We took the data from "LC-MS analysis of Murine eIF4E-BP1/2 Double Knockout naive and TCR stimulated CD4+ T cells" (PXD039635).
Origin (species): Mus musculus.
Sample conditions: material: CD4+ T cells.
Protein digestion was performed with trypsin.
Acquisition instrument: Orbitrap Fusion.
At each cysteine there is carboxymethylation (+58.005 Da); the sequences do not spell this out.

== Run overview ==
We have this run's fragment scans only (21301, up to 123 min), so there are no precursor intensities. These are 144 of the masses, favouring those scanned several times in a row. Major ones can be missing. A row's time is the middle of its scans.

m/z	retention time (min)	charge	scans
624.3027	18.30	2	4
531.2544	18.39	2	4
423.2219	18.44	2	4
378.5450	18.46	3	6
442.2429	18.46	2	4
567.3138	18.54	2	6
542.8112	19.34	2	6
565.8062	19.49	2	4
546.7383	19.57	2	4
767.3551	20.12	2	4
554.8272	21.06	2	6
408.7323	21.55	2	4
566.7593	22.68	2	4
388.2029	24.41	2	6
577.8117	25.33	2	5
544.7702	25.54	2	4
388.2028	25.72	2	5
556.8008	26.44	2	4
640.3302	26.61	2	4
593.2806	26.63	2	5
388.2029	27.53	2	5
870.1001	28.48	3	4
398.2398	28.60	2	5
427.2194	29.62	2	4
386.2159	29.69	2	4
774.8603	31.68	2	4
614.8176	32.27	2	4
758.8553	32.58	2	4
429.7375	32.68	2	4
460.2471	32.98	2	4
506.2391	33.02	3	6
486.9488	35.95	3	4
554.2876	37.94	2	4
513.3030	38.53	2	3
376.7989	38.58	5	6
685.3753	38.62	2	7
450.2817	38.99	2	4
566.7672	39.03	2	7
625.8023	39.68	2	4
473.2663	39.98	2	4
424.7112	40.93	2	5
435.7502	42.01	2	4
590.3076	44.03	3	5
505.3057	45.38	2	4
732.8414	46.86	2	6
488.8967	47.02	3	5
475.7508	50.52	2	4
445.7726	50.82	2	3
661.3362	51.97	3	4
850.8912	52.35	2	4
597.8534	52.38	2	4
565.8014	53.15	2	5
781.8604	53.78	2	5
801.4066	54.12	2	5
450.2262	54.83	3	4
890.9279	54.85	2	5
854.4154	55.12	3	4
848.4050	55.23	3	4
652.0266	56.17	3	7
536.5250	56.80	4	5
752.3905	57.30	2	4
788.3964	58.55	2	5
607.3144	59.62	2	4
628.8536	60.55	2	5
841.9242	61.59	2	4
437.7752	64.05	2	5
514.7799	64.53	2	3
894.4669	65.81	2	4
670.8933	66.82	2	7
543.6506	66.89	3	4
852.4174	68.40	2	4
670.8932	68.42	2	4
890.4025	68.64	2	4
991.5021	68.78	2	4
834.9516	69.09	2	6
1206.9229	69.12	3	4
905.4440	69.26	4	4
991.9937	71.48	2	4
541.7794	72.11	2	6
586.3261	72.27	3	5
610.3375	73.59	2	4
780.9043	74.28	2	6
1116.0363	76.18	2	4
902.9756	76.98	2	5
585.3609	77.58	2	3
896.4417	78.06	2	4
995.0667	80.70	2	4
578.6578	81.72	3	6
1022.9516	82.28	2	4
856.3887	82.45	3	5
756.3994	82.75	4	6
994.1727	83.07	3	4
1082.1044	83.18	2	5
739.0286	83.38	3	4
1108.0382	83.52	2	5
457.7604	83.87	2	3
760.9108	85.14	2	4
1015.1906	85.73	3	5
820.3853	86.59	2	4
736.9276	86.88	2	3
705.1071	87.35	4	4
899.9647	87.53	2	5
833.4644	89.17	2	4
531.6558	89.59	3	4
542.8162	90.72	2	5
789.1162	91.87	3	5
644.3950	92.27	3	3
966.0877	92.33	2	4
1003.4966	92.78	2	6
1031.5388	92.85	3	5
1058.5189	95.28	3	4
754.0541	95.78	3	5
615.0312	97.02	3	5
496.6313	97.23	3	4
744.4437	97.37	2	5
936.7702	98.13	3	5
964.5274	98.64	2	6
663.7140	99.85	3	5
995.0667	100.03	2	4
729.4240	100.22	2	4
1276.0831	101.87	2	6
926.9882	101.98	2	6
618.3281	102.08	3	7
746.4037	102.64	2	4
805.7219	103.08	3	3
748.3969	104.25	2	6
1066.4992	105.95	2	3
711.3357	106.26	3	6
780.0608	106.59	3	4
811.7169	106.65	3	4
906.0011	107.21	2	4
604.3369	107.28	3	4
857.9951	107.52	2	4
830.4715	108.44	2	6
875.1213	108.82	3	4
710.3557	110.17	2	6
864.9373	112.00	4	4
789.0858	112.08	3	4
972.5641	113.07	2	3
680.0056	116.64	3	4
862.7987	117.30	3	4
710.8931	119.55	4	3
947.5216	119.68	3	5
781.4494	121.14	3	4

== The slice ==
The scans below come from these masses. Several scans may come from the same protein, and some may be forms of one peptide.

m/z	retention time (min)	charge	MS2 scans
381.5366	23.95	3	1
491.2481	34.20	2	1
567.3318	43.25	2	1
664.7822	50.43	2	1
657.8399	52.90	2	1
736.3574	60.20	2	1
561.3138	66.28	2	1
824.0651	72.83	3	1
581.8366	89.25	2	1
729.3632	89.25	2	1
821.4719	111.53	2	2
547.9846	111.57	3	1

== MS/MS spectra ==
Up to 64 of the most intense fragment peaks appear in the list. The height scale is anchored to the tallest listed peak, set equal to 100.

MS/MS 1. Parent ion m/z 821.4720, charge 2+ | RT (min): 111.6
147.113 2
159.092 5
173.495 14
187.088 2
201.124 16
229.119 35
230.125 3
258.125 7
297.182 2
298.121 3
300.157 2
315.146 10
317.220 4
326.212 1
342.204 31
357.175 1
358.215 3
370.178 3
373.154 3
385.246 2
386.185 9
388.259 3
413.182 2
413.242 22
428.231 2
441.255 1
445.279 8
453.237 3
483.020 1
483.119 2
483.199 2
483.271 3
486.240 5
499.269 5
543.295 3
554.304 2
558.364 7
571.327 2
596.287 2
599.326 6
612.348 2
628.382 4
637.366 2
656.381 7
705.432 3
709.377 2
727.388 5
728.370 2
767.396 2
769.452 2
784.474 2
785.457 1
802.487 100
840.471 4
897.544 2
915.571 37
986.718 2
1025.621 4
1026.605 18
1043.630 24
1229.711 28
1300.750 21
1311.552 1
Proposed sequence: DLIAWQIPFLGAGIK
Estimated confidence: almost certain
Other contenders: n/a
From: Dedicator of cytokinesis protein 2 (Dock2, Q8C3J5)
Fragment annotation:
ion	m/z
y(1)	147.113
imm(W)	159.092
a(2)	201.124
b(2)	229.119
b(2) iso1	230.125
int(AW)	258.125
int(WQ)	315.146
y(3)	317.220
b(3)	342.204
int(IPF)	358.215
a(4)	385.246
int(AWQ)	386.185
y(4)	388.259
b(4)	413.242
int(WQI)	428.231
y(5)	445.279
int(IAWQ)	499.269
int(PFLGAG)	543.295
y(6)	558.364
a(5)	571.327
b(5)	599.326
y(7)	705.432
b(6)-H2O	709.377
b(6)	727.388
y(8)-NH3	785.457
y(8)	802.487
b(7)	840.471
y(9)	915.571
y(10)-NH3	1026.605
y(10)	1043.630
y(11)	1229.711
y(12)	1300.750

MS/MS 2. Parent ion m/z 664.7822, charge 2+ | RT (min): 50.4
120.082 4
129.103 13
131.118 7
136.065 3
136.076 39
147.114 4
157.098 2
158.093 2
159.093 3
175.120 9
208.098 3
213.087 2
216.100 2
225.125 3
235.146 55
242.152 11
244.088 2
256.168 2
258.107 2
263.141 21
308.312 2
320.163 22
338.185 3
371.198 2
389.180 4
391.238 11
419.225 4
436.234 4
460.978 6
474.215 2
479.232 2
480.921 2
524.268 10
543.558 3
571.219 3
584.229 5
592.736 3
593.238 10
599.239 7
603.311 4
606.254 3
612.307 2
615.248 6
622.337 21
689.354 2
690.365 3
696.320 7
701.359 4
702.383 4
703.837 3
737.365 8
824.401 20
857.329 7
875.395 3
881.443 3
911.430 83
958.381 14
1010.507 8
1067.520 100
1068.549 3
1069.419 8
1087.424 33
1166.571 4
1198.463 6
Proposed sequence: IQETCGDWYR
Estimated confidence: almost certain
Other contenders: n/a
From: Dedicator of cytokinesis protein 2 (Dock2, Q8C3J5)
Fragment annotation:
ion	m/z
imm(Y)	136.076
y(1)-NH3	158.093
imm(W)	159.093
y(1)	175.120
b(2)-NH3	225.125
b(2)	242.152
y(2)	338.185
b(3)	371.198
y(3)	524.268
y(9)-H2O^2+	599.239
b(5)-H2O	615.248
y(5)	696.320
y(6)	857.329
y(7)	958.381
y(8)-H2O	1069.419
y(8)	1087.424
y(9)-NH3	1198.463
Looks chimeric with: YVGVSSDSVGGFR, charge 2, m/z 665.33; its peaks: b(2) 263.141, b(3) 320.163, y(4) 436.234, y(6) 622.337, y(7) 737.365, y(8) 824.401, y(9) 911.430, y(11) 1067.520

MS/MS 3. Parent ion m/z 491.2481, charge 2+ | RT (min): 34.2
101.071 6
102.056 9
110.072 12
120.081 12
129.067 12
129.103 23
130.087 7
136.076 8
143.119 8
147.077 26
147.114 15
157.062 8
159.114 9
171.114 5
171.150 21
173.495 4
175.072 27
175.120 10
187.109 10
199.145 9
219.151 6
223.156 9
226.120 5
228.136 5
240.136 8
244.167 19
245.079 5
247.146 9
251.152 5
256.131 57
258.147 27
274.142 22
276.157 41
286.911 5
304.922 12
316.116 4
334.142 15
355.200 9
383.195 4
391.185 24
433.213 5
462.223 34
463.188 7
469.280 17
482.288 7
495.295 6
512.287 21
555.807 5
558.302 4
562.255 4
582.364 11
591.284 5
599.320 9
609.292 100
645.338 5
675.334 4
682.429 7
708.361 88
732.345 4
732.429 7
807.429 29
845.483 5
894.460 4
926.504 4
Proposed sequence: SSVVFADEK
Estimated confidence: almost certain
Other contenders: n/a
From: Dedicator of cytokinesis protein 2 (Dock2, Q8C3J5)
Fragment annotation:
ion	m/z
imm(E)	102.056
imm(F)	120.081
y(1)-H2O	129.103
y(1)-NH3	130.087
a(2)	147.077
y(1)	147.114
b(2)-H2O	157.062
int(SV-CO)	159.114
int(VV-CO)	171.150
b(2)	175.072
int(SV)	187.109
int(VV)	199.145
int(VF-CO)	219.151
int(DE)	245.079
int(VF)	247.146
b(3)-H2O	256.131
y(2)-H2O	258.147
b(3)	274.142
y(2)	276.157
int(ADE)	316.116
int(FAD)	334.142
b(4)-H2O	355.200
y(3)	391.185
int(VFAD)	433.213
y(4)	462.223
int(FADE)	463.188
y(5)-H2O	591.284
y(5)	609.292
y(6)	708.361
y(7)	807.429
y(8)	894.460

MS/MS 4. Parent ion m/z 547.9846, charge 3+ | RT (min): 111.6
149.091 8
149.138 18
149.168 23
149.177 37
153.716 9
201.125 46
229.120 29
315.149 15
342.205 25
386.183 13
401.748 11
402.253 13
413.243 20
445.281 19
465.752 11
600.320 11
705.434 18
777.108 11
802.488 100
The same neutral mass as scan 1, in a different charge state and at about the same time. The peaks in common include that scan's b(2), b(3), b(4), y(5), y(7) and y(8).
Proposed sequence: DLIAWQIPFLGAGIK
Estimated confidence: highly likely
Other contenders: n/a
From: Dedicator of cytokinesis protein 2 (Dock2, Q8C3J5)
Fragment annotation:
ion	m/z
a(2)	201.125
b(2)	229.120
int(WQ)	315.149
b(3)	342.205
int(AWQ)	386.183
y(8)^2+	401.748
b(4)	413.243
y(5)	445.281
y(7)	705.434
y(8)	802.488

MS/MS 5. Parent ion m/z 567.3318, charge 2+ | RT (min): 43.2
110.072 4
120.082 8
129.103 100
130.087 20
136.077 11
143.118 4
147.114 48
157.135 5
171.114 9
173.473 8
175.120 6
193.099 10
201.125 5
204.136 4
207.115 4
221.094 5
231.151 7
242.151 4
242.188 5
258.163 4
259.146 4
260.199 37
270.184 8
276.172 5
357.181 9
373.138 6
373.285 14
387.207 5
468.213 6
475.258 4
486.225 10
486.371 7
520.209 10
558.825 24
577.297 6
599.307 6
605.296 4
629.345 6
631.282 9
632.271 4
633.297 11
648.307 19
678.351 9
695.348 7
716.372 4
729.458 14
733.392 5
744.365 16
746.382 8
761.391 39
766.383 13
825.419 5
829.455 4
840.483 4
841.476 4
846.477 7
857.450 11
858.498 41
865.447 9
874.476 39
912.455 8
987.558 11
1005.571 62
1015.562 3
Proposed sequence: KFENEIILK
Estimated confidence: almost certain
Other contenders: n/a
From: Dedicator of cytokinesis protein 2 (Dock2, Q8C3J5)
Fragment annotation:
ion	m/z
imm(F)	120.082
y(1)-H2O	129.103
y(1)-NH3	130.087
y(1)	147.114
y(2)-H2O	242.188
b(2)-H2O	258.163
b(2)-NH3	259.146
y(2)	260.199
b(2)	276.172
int(NEI)	357.181
int(ENE)	373.138
y(3)	373.285
b(3)-H2O	387.207
int(ENEI)	486.225
y(4)	486.371
int(FENE)	520.209
precursor-NH3^2+	558.825
b(5)-NH3	631.282
b(5)	648.307
y(6)	729.458
a(6)	733.392
b(6)-NH3	744.365
b(6)	761.391
y(7)-H2O	840.483
y(7)-NH3	841.476
a(7)	846.477
b(7)-NH3	857.450
y(7)	858.498
b(7)	874.476
b(8)	987.558
y(8)	1005.571

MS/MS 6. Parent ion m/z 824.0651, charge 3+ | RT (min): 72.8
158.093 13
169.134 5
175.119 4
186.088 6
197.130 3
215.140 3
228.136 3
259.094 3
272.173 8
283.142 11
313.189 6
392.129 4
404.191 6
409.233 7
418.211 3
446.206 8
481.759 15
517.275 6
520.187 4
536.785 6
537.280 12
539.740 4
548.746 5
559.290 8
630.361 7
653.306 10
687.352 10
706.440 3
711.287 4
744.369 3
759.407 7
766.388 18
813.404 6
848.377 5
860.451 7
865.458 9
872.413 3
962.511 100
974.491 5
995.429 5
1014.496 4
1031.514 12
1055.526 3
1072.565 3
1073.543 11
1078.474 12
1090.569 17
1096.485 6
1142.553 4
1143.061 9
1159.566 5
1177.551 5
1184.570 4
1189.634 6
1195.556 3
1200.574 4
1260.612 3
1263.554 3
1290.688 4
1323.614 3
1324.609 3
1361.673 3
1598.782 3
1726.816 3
Proposed sequence: NAPGQYIQCFTVQPVLDEHPR
Estimated confidence: almost certain
Other contenders: n/a
From: Dedicator of cytokinesis protein 2 (Dock2, Q8C3J5)
Fragment annotation:
ion	m/z
a(2)	158.093
int(PV-CO)	169.134
y(1)	175.119
b(2)	186.088
int(PV)	197.130
int(VQ)	228.136
y(2)	272.173
b(3)	283.142
y(3)	409.233
int(PGQY)	446.206
y(8)^2+	481.759
y(9)-H2O^2+	536.785
y(9)-NH3^2+	537.280
int(PGQYI)	559.290
y(5)	653.306
int(PGQYIQ)	687.352
b(7)	744.369
y(6)	766.388
y(7)	865.458
y(8)	962.511
y(9)-H2O	1072.565
y(9)-NH3	1073.543
y(9)	1090.569
y(19)^2+	1143.061
y(10)	1189.634
b(11)-H2O	1263.554
y(11)	1290.688
y(13)	1598.782
y(14)	1726.816
Looks chimeric with: IAQLEEELEEEQGNTELINDR, charge 3, m/z 824.73; its peaks: b(3) 313.189, y(3) 404.191, y(4) 517.275, y(5) 630.361, y(6) 759.407, b(7) 813.404, y(7) 860.451, y(8) 974.491, y(9) 1031.514, b(9) 1055.526, b(10) 1184.570

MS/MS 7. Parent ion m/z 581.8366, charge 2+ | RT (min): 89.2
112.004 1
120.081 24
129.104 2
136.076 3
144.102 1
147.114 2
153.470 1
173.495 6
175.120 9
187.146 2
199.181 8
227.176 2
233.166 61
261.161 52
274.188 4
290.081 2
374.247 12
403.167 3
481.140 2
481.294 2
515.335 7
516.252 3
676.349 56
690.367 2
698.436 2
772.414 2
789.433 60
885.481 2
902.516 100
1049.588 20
Proposed sequence: IFLICQIVR
Estimated confidence: almost certain
Other contenders: n/a
From: Dedicator of cytokinesis protein 2 (Dock2, Q8C3J5)
Fragment annotation:
ion	m/z
imm(F)	120.081
y(1)	175.120
int(LI-CO)	199.181
int(LI)	227.176
a(2)	233.166
b(2)	261.161
y(2)	274.188
int(CQ)	290.081
b(3)	374.247
int(ICQ)	403.167
y(4)	515.335
int(LICQ)	516.252
y(5)	676.349
y(6)-NH3	772.414
y(6)	789.433
y(7)	902.516
y(8)	1049.588

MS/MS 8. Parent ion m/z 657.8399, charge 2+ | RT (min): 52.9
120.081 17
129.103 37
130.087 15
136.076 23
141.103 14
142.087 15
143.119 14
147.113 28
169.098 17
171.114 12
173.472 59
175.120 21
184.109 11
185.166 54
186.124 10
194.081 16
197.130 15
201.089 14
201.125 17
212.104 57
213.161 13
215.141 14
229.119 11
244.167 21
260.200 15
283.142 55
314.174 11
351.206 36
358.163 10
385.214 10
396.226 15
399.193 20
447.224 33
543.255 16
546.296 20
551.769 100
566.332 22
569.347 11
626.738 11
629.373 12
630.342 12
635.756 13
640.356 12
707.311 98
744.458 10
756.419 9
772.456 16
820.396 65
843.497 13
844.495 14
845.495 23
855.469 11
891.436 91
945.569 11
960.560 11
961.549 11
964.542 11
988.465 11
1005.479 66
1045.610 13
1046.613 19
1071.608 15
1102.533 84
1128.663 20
Proposed sequence: VLPNAICVGAGDK
Estimated confidence: almost certain
Other contenders: n/a
From: Dedicator of cytokinesis protein 2 (Dock2, Q8C3J5)
Fragment annotation:
ion	m/z
y(1)-H2O	129.103
y(1)-NH3	130.087
y(1)	147.113
int(PN-CO)	184.109
a(2)	185.166
int(PN)	212.104
b(2)	213.161
int(PNA)	283.142
int(LPNA)	396.226
y(5)	447.224
y(11)-NH3^2+	543.255
y(6)	546.296
y(11)^2+	551.769
y(7)	707.311
y(8)	820.396
y(9)	891.436
y(10)	1005.479
y(11)	1102.533

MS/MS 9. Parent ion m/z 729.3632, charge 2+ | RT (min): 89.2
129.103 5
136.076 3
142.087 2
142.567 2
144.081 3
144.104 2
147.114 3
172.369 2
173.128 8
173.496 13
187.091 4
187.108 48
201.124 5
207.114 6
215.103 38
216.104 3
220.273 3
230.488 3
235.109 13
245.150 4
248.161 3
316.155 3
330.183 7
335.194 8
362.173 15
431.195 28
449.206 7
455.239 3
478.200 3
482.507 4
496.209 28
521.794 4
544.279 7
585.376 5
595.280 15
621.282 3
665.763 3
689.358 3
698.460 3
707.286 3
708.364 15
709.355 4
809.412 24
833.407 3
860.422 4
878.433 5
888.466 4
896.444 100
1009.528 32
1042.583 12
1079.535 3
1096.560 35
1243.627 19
Proposed sequence: DVFSISTLVCSTK
Estimated confidence: almost certain
Other contenders: n/a
From: Dedicator of cytokinesis protein 2 (Dock2, Q8C3J5)
Fragment annotation:
ion	m/z
y(1)-H2O	129.103
y(1)	147.114
int(SI-CO)	173.128
a(2)	187.108
int(SI)	201.124
int(FS-CO)	207.114
b(2)	215.103
int(FS)	235.109
y(2)	248.161
y(3)	335.194
b(3)	362.173
b(4)-H2O	431.195
b(4)	449.206
y(4)-H2O	478.200
y(4)	496.209
b(5)-H2O	544.279
y(5)	595.280
y(6)	708.364
y(7)	809.412
y(8)-H2O	878.433
y(8)	896.444
y(9)	1009.528
y(10)-NH3	1079.535
y(10)	1096.560
y(11)	1243.627

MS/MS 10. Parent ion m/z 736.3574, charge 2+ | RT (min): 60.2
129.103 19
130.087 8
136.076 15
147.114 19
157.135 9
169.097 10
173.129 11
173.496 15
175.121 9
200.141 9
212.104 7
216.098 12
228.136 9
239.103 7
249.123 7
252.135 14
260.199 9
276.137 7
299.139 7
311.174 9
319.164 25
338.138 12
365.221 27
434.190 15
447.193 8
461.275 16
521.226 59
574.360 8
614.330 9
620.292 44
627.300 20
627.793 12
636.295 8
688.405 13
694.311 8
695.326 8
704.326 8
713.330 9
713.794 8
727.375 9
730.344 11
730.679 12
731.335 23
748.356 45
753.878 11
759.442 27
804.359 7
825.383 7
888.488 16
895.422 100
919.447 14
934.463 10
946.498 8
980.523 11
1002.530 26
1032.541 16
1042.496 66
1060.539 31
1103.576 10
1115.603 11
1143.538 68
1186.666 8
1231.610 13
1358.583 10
Proposed sequence: LSQTFFQVSDGDK
Estimated confidence: almost certain
Other contenders: n/a
From: Dedicator of cytokinesis protein 2 (Dock2, Q8C3J5)
Fragment annotation:
ion	m/z
y(1)-H2O	129.103
y(1)-NH3	130.087
y(1)	147.114
a(2)	173.129
int(QV-CO)	200.141
int(SQ)	216.098
int(QV)	228.136
int(TF)	249.123
int(FQ)	276.137
b(3)-H2O	311.174
y(3)	319.164
y(4)	434.190
y(5)	521.226
y(6)	620.292
y(11)-H2O^2+	627.300
y(11)-NH3^2+	627.793
y(11)^2+	636.295
y(7)-H2O	730.344
y(7)-NH3	731.335
y(7)	748.356
y(8)	895.422
b(8)-NH3	934.463
y(9)	1042.496
y(10)	1143.538

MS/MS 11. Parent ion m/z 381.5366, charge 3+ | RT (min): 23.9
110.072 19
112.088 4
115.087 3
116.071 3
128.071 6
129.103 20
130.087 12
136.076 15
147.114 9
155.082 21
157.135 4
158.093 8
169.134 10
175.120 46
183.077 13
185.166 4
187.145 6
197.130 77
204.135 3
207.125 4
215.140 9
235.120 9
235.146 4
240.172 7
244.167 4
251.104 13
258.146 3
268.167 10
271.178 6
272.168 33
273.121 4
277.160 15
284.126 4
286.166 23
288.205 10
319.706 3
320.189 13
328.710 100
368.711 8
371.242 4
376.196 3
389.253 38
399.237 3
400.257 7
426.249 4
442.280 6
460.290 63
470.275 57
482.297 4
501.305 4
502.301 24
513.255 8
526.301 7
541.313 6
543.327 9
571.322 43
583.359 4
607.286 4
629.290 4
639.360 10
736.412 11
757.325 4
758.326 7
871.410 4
Proposed sequence: KDYPHLVDR
Estimated confidence: almost certain
Other contenders: n/a
From: Dedicator of cytokinesis protein 2 (Dock2, Q8C3J5)
Fragment annotation:
ion	m/z
imm(H)	110.072
imm(R-NH3)	112.088
imm(Y)	136.076
y(1)-NH3	158.093
y(1)	175.120
y(2)-NH3	273.121
y(6)^2+	368.711
y(4)	502.301
y(5)	639.360
y(6)	736.412

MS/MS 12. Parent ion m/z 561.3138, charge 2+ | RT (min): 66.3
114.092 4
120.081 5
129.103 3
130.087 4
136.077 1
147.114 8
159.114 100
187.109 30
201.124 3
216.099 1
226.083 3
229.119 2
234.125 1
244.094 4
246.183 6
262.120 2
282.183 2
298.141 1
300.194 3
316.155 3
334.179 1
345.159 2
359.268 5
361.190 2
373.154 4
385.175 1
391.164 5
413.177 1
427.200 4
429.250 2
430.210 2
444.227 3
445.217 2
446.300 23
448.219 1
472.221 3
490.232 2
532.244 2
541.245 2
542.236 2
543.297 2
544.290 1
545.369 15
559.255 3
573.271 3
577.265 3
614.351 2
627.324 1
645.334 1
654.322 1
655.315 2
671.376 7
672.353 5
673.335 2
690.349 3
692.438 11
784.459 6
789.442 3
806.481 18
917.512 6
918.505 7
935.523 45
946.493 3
Proposed sequence: SVENFVSLVK
Estimated confidence: almost certain
Other contenders: n/a
From: Dedicator of cytokinesis protein 2 (Dock2, Q8C3J5)
Fragment annotation:
ion	m/z
imm(F)	120.081
y(1)-H2O	129.103
y(1)-NH3	130.087
y(1)	147.114
a(2)	159.114
b(2)	187.109
int(SL)	201.124
int(EN-CO)	216.099
int(EN-H2O)	226.083
int(VE)	229.119
int(NF-CO)	234.125
int(EN)	244.094
y(2)	246.183
int(NF)	262.120
int(VSL-H2O)	282.183
b(3)-H2O	298.141
int(VSL)	300.194
b(3)	316.155
int(FVS)	334.179
y(3)	359.268
int(NFV)	361.190
int(ENF-H2O)	373.154
int(ENF)	391.164
y(4)	446.300
int(NFVS)	448.219
int(VENF)	490.232
y(5)	545.369
b(5)-H2O	559.255
b(5)	577.265
y(6)	692.438
y(7)	806.481
y(8)-H2O	917.512
y(8)-NH3	918.505
y(8)	935.523

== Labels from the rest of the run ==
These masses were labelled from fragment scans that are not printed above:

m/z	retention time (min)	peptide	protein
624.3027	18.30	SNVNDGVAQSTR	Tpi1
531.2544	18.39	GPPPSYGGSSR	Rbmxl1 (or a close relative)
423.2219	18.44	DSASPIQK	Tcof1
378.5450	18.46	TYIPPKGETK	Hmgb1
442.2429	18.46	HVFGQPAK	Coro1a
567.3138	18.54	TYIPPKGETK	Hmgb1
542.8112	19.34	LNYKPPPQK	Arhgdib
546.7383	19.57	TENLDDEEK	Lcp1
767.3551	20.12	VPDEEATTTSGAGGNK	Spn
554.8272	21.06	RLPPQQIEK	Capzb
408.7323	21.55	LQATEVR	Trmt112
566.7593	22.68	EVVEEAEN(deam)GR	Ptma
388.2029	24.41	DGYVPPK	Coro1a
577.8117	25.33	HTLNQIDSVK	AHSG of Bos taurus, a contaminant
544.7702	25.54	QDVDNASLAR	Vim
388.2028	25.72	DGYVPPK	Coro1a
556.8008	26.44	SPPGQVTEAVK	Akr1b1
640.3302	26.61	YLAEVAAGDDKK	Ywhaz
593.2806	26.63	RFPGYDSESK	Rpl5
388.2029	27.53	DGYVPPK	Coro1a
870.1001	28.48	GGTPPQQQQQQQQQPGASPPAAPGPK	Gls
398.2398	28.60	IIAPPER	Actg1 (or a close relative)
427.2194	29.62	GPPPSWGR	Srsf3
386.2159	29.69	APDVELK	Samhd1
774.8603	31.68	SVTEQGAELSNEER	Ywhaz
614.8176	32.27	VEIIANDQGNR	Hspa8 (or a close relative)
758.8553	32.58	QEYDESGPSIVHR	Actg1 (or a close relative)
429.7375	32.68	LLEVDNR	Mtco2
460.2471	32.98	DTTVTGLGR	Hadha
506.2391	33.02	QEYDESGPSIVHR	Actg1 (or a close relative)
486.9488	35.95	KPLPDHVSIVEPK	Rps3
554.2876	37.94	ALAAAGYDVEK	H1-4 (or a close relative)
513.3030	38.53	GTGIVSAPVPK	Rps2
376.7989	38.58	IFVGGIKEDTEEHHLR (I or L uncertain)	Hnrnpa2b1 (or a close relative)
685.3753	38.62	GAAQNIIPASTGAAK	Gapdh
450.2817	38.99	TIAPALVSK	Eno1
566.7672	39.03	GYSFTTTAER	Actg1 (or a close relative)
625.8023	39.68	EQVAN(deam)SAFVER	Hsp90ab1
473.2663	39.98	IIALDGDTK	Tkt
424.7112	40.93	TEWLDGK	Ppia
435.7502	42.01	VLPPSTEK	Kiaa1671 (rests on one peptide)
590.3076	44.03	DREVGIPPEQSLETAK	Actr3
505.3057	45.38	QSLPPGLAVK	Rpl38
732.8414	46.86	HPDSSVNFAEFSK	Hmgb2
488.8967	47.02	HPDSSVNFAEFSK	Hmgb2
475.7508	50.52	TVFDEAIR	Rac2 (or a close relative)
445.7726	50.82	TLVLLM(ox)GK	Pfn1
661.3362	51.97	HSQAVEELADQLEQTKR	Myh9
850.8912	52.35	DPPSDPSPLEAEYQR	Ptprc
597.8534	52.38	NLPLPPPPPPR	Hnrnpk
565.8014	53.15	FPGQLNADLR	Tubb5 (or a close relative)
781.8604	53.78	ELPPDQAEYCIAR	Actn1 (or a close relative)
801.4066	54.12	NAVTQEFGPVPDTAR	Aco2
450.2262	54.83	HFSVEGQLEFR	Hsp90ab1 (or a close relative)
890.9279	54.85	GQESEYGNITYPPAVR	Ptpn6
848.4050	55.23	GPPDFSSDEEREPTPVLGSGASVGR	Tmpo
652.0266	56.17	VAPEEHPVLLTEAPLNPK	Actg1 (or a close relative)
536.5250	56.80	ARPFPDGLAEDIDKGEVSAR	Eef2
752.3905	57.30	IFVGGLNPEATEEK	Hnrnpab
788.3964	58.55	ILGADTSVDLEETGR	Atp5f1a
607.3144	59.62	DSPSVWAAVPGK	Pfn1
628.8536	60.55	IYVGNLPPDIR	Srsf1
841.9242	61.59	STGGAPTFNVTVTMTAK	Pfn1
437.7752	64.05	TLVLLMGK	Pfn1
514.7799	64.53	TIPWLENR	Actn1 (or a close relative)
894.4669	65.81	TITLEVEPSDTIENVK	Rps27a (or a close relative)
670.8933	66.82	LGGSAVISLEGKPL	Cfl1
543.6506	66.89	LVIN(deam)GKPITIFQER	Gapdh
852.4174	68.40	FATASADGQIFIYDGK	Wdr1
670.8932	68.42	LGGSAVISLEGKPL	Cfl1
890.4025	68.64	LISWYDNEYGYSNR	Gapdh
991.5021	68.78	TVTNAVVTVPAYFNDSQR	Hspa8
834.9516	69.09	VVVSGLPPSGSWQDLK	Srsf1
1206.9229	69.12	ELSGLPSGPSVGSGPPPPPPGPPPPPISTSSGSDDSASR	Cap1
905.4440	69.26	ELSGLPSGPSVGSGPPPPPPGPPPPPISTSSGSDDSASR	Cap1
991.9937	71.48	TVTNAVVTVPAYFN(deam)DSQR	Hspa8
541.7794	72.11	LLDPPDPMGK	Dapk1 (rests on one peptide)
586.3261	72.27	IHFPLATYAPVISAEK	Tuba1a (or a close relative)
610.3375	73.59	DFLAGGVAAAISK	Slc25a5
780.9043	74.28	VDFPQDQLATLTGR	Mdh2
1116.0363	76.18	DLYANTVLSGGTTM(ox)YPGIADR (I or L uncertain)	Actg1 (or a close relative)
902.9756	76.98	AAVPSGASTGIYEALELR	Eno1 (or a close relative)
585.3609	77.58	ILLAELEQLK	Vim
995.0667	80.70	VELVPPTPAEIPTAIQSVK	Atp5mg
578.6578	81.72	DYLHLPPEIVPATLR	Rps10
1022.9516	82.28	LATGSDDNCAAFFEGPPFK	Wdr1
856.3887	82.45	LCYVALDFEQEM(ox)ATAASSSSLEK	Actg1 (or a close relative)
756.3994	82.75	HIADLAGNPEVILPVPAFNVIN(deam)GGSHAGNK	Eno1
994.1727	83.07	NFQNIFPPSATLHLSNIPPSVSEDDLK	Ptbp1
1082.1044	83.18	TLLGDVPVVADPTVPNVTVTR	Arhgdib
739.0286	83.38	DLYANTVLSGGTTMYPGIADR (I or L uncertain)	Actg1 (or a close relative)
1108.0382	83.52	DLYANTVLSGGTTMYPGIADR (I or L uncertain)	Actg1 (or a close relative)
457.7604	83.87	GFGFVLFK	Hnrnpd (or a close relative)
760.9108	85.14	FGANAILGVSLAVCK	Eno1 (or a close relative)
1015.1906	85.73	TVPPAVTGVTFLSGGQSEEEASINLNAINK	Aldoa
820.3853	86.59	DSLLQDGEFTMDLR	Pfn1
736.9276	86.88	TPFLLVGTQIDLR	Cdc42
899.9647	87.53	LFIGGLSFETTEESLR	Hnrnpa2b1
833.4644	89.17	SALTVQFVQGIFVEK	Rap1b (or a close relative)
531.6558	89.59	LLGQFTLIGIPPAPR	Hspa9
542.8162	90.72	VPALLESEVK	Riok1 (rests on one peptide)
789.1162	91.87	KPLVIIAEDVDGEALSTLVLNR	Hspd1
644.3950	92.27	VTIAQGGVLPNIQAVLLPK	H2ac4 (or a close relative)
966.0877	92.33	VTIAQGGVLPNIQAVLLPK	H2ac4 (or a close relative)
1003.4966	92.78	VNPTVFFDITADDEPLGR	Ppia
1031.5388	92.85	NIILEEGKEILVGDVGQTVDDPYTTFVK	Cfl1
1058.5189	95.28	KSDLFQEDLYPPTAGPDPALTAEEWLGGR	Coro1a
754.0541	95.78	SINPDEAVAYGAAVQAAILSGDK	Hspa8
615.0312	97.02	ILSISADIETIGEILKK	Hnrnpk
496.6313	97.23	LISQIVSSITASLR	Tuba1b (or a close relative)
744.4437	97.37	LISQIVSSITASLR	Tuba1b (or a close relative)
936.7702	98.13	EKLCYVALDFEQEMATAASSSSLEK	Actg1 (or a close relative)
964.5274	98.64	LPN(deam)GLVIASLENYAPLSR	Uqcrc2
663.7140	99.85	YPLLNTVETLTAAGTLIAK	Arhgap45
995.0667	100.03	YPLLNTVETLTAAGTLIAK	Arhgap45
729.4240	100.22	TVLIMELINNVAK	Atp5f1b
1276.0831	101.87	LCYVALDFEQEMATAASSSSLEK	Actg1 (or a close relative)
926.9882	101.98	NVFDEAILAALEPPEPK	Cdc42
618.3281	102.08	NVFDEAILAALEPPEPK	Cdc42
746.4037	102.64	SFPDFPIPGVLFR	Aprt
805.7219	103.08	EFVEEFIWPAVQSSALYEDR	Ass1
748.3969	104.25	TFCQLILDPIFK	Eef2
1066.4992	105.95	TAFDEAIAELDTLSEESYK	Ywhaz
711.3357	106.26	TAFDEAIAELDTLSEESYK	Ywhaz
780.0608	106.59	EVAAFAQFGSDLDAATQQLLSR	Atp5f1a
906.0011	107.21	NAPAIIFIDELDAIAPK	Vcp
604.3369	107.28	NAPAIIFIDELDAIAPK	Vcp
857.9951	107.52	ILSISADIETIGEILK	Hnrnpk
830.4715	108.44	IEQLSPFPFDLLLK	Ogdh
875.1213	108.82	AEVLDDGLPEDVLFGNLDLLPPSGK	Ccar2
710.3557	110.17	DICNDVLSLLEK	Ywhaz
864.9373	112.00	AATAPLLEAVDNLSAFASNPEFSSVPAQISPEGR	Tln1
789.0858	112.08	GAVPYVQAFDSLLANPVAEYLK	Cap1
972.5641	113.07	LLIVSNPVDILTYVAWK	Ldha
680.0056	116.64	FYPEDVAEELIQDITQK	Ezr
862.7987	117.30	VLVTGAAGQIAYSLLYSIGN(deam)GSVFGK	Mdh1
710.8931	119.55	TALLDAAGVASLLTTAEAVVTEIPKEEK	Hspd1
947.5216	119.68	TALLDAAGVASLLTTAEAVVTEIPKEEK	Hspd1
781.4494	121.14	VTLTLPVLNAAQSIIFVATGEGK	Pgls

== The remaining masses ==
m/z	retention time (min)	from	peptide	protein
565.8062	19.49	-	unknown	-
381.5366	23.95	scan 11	KDYPHLVDR	Dock2
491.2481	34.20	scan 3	SSVVFADEK	Dock2
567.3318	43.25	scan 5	KFENEIILK	Dock2
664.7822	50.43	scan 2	IQETCGDWYR	Dock2
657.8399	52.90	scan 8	VLPNAICVGAGDK	Dock2
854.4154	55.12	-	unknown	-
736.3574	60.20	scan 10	LSQTFFQVSDGDK	Dock2
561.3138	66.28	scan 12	SVENFVSLVK	Dock2
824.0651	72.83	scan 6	NAPGQYIQCFTVQPVLDEHPR	Dock2
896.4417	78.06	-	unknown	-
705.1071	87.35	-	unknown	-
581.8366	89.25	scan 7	IFLICQIVR	Dock2
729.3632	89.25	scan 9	DVFSISTLVCSTK	Dock2
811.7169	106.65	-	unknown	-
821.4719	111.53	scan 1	DLIAWQIPFLGAGIK	Dock2
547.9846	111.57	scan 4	DLIAWQIPFLGAGIK	Dock2

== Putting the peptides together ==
- Scans 1, 2, 3, 4, 5, 6, 7, 8, 9, 10, 11 and 12: 11 peptides of Dedicator of cytokinesis protein 2 (Dock2, Q8C3J5). These scans cover residues 37-46, 293-301, 395-403, 459-471, 598-610, 1126-1134, 1169-1178, 1399-1419, 1570-1584, 1703-1711 and 1781-1793 of its 1828 residues.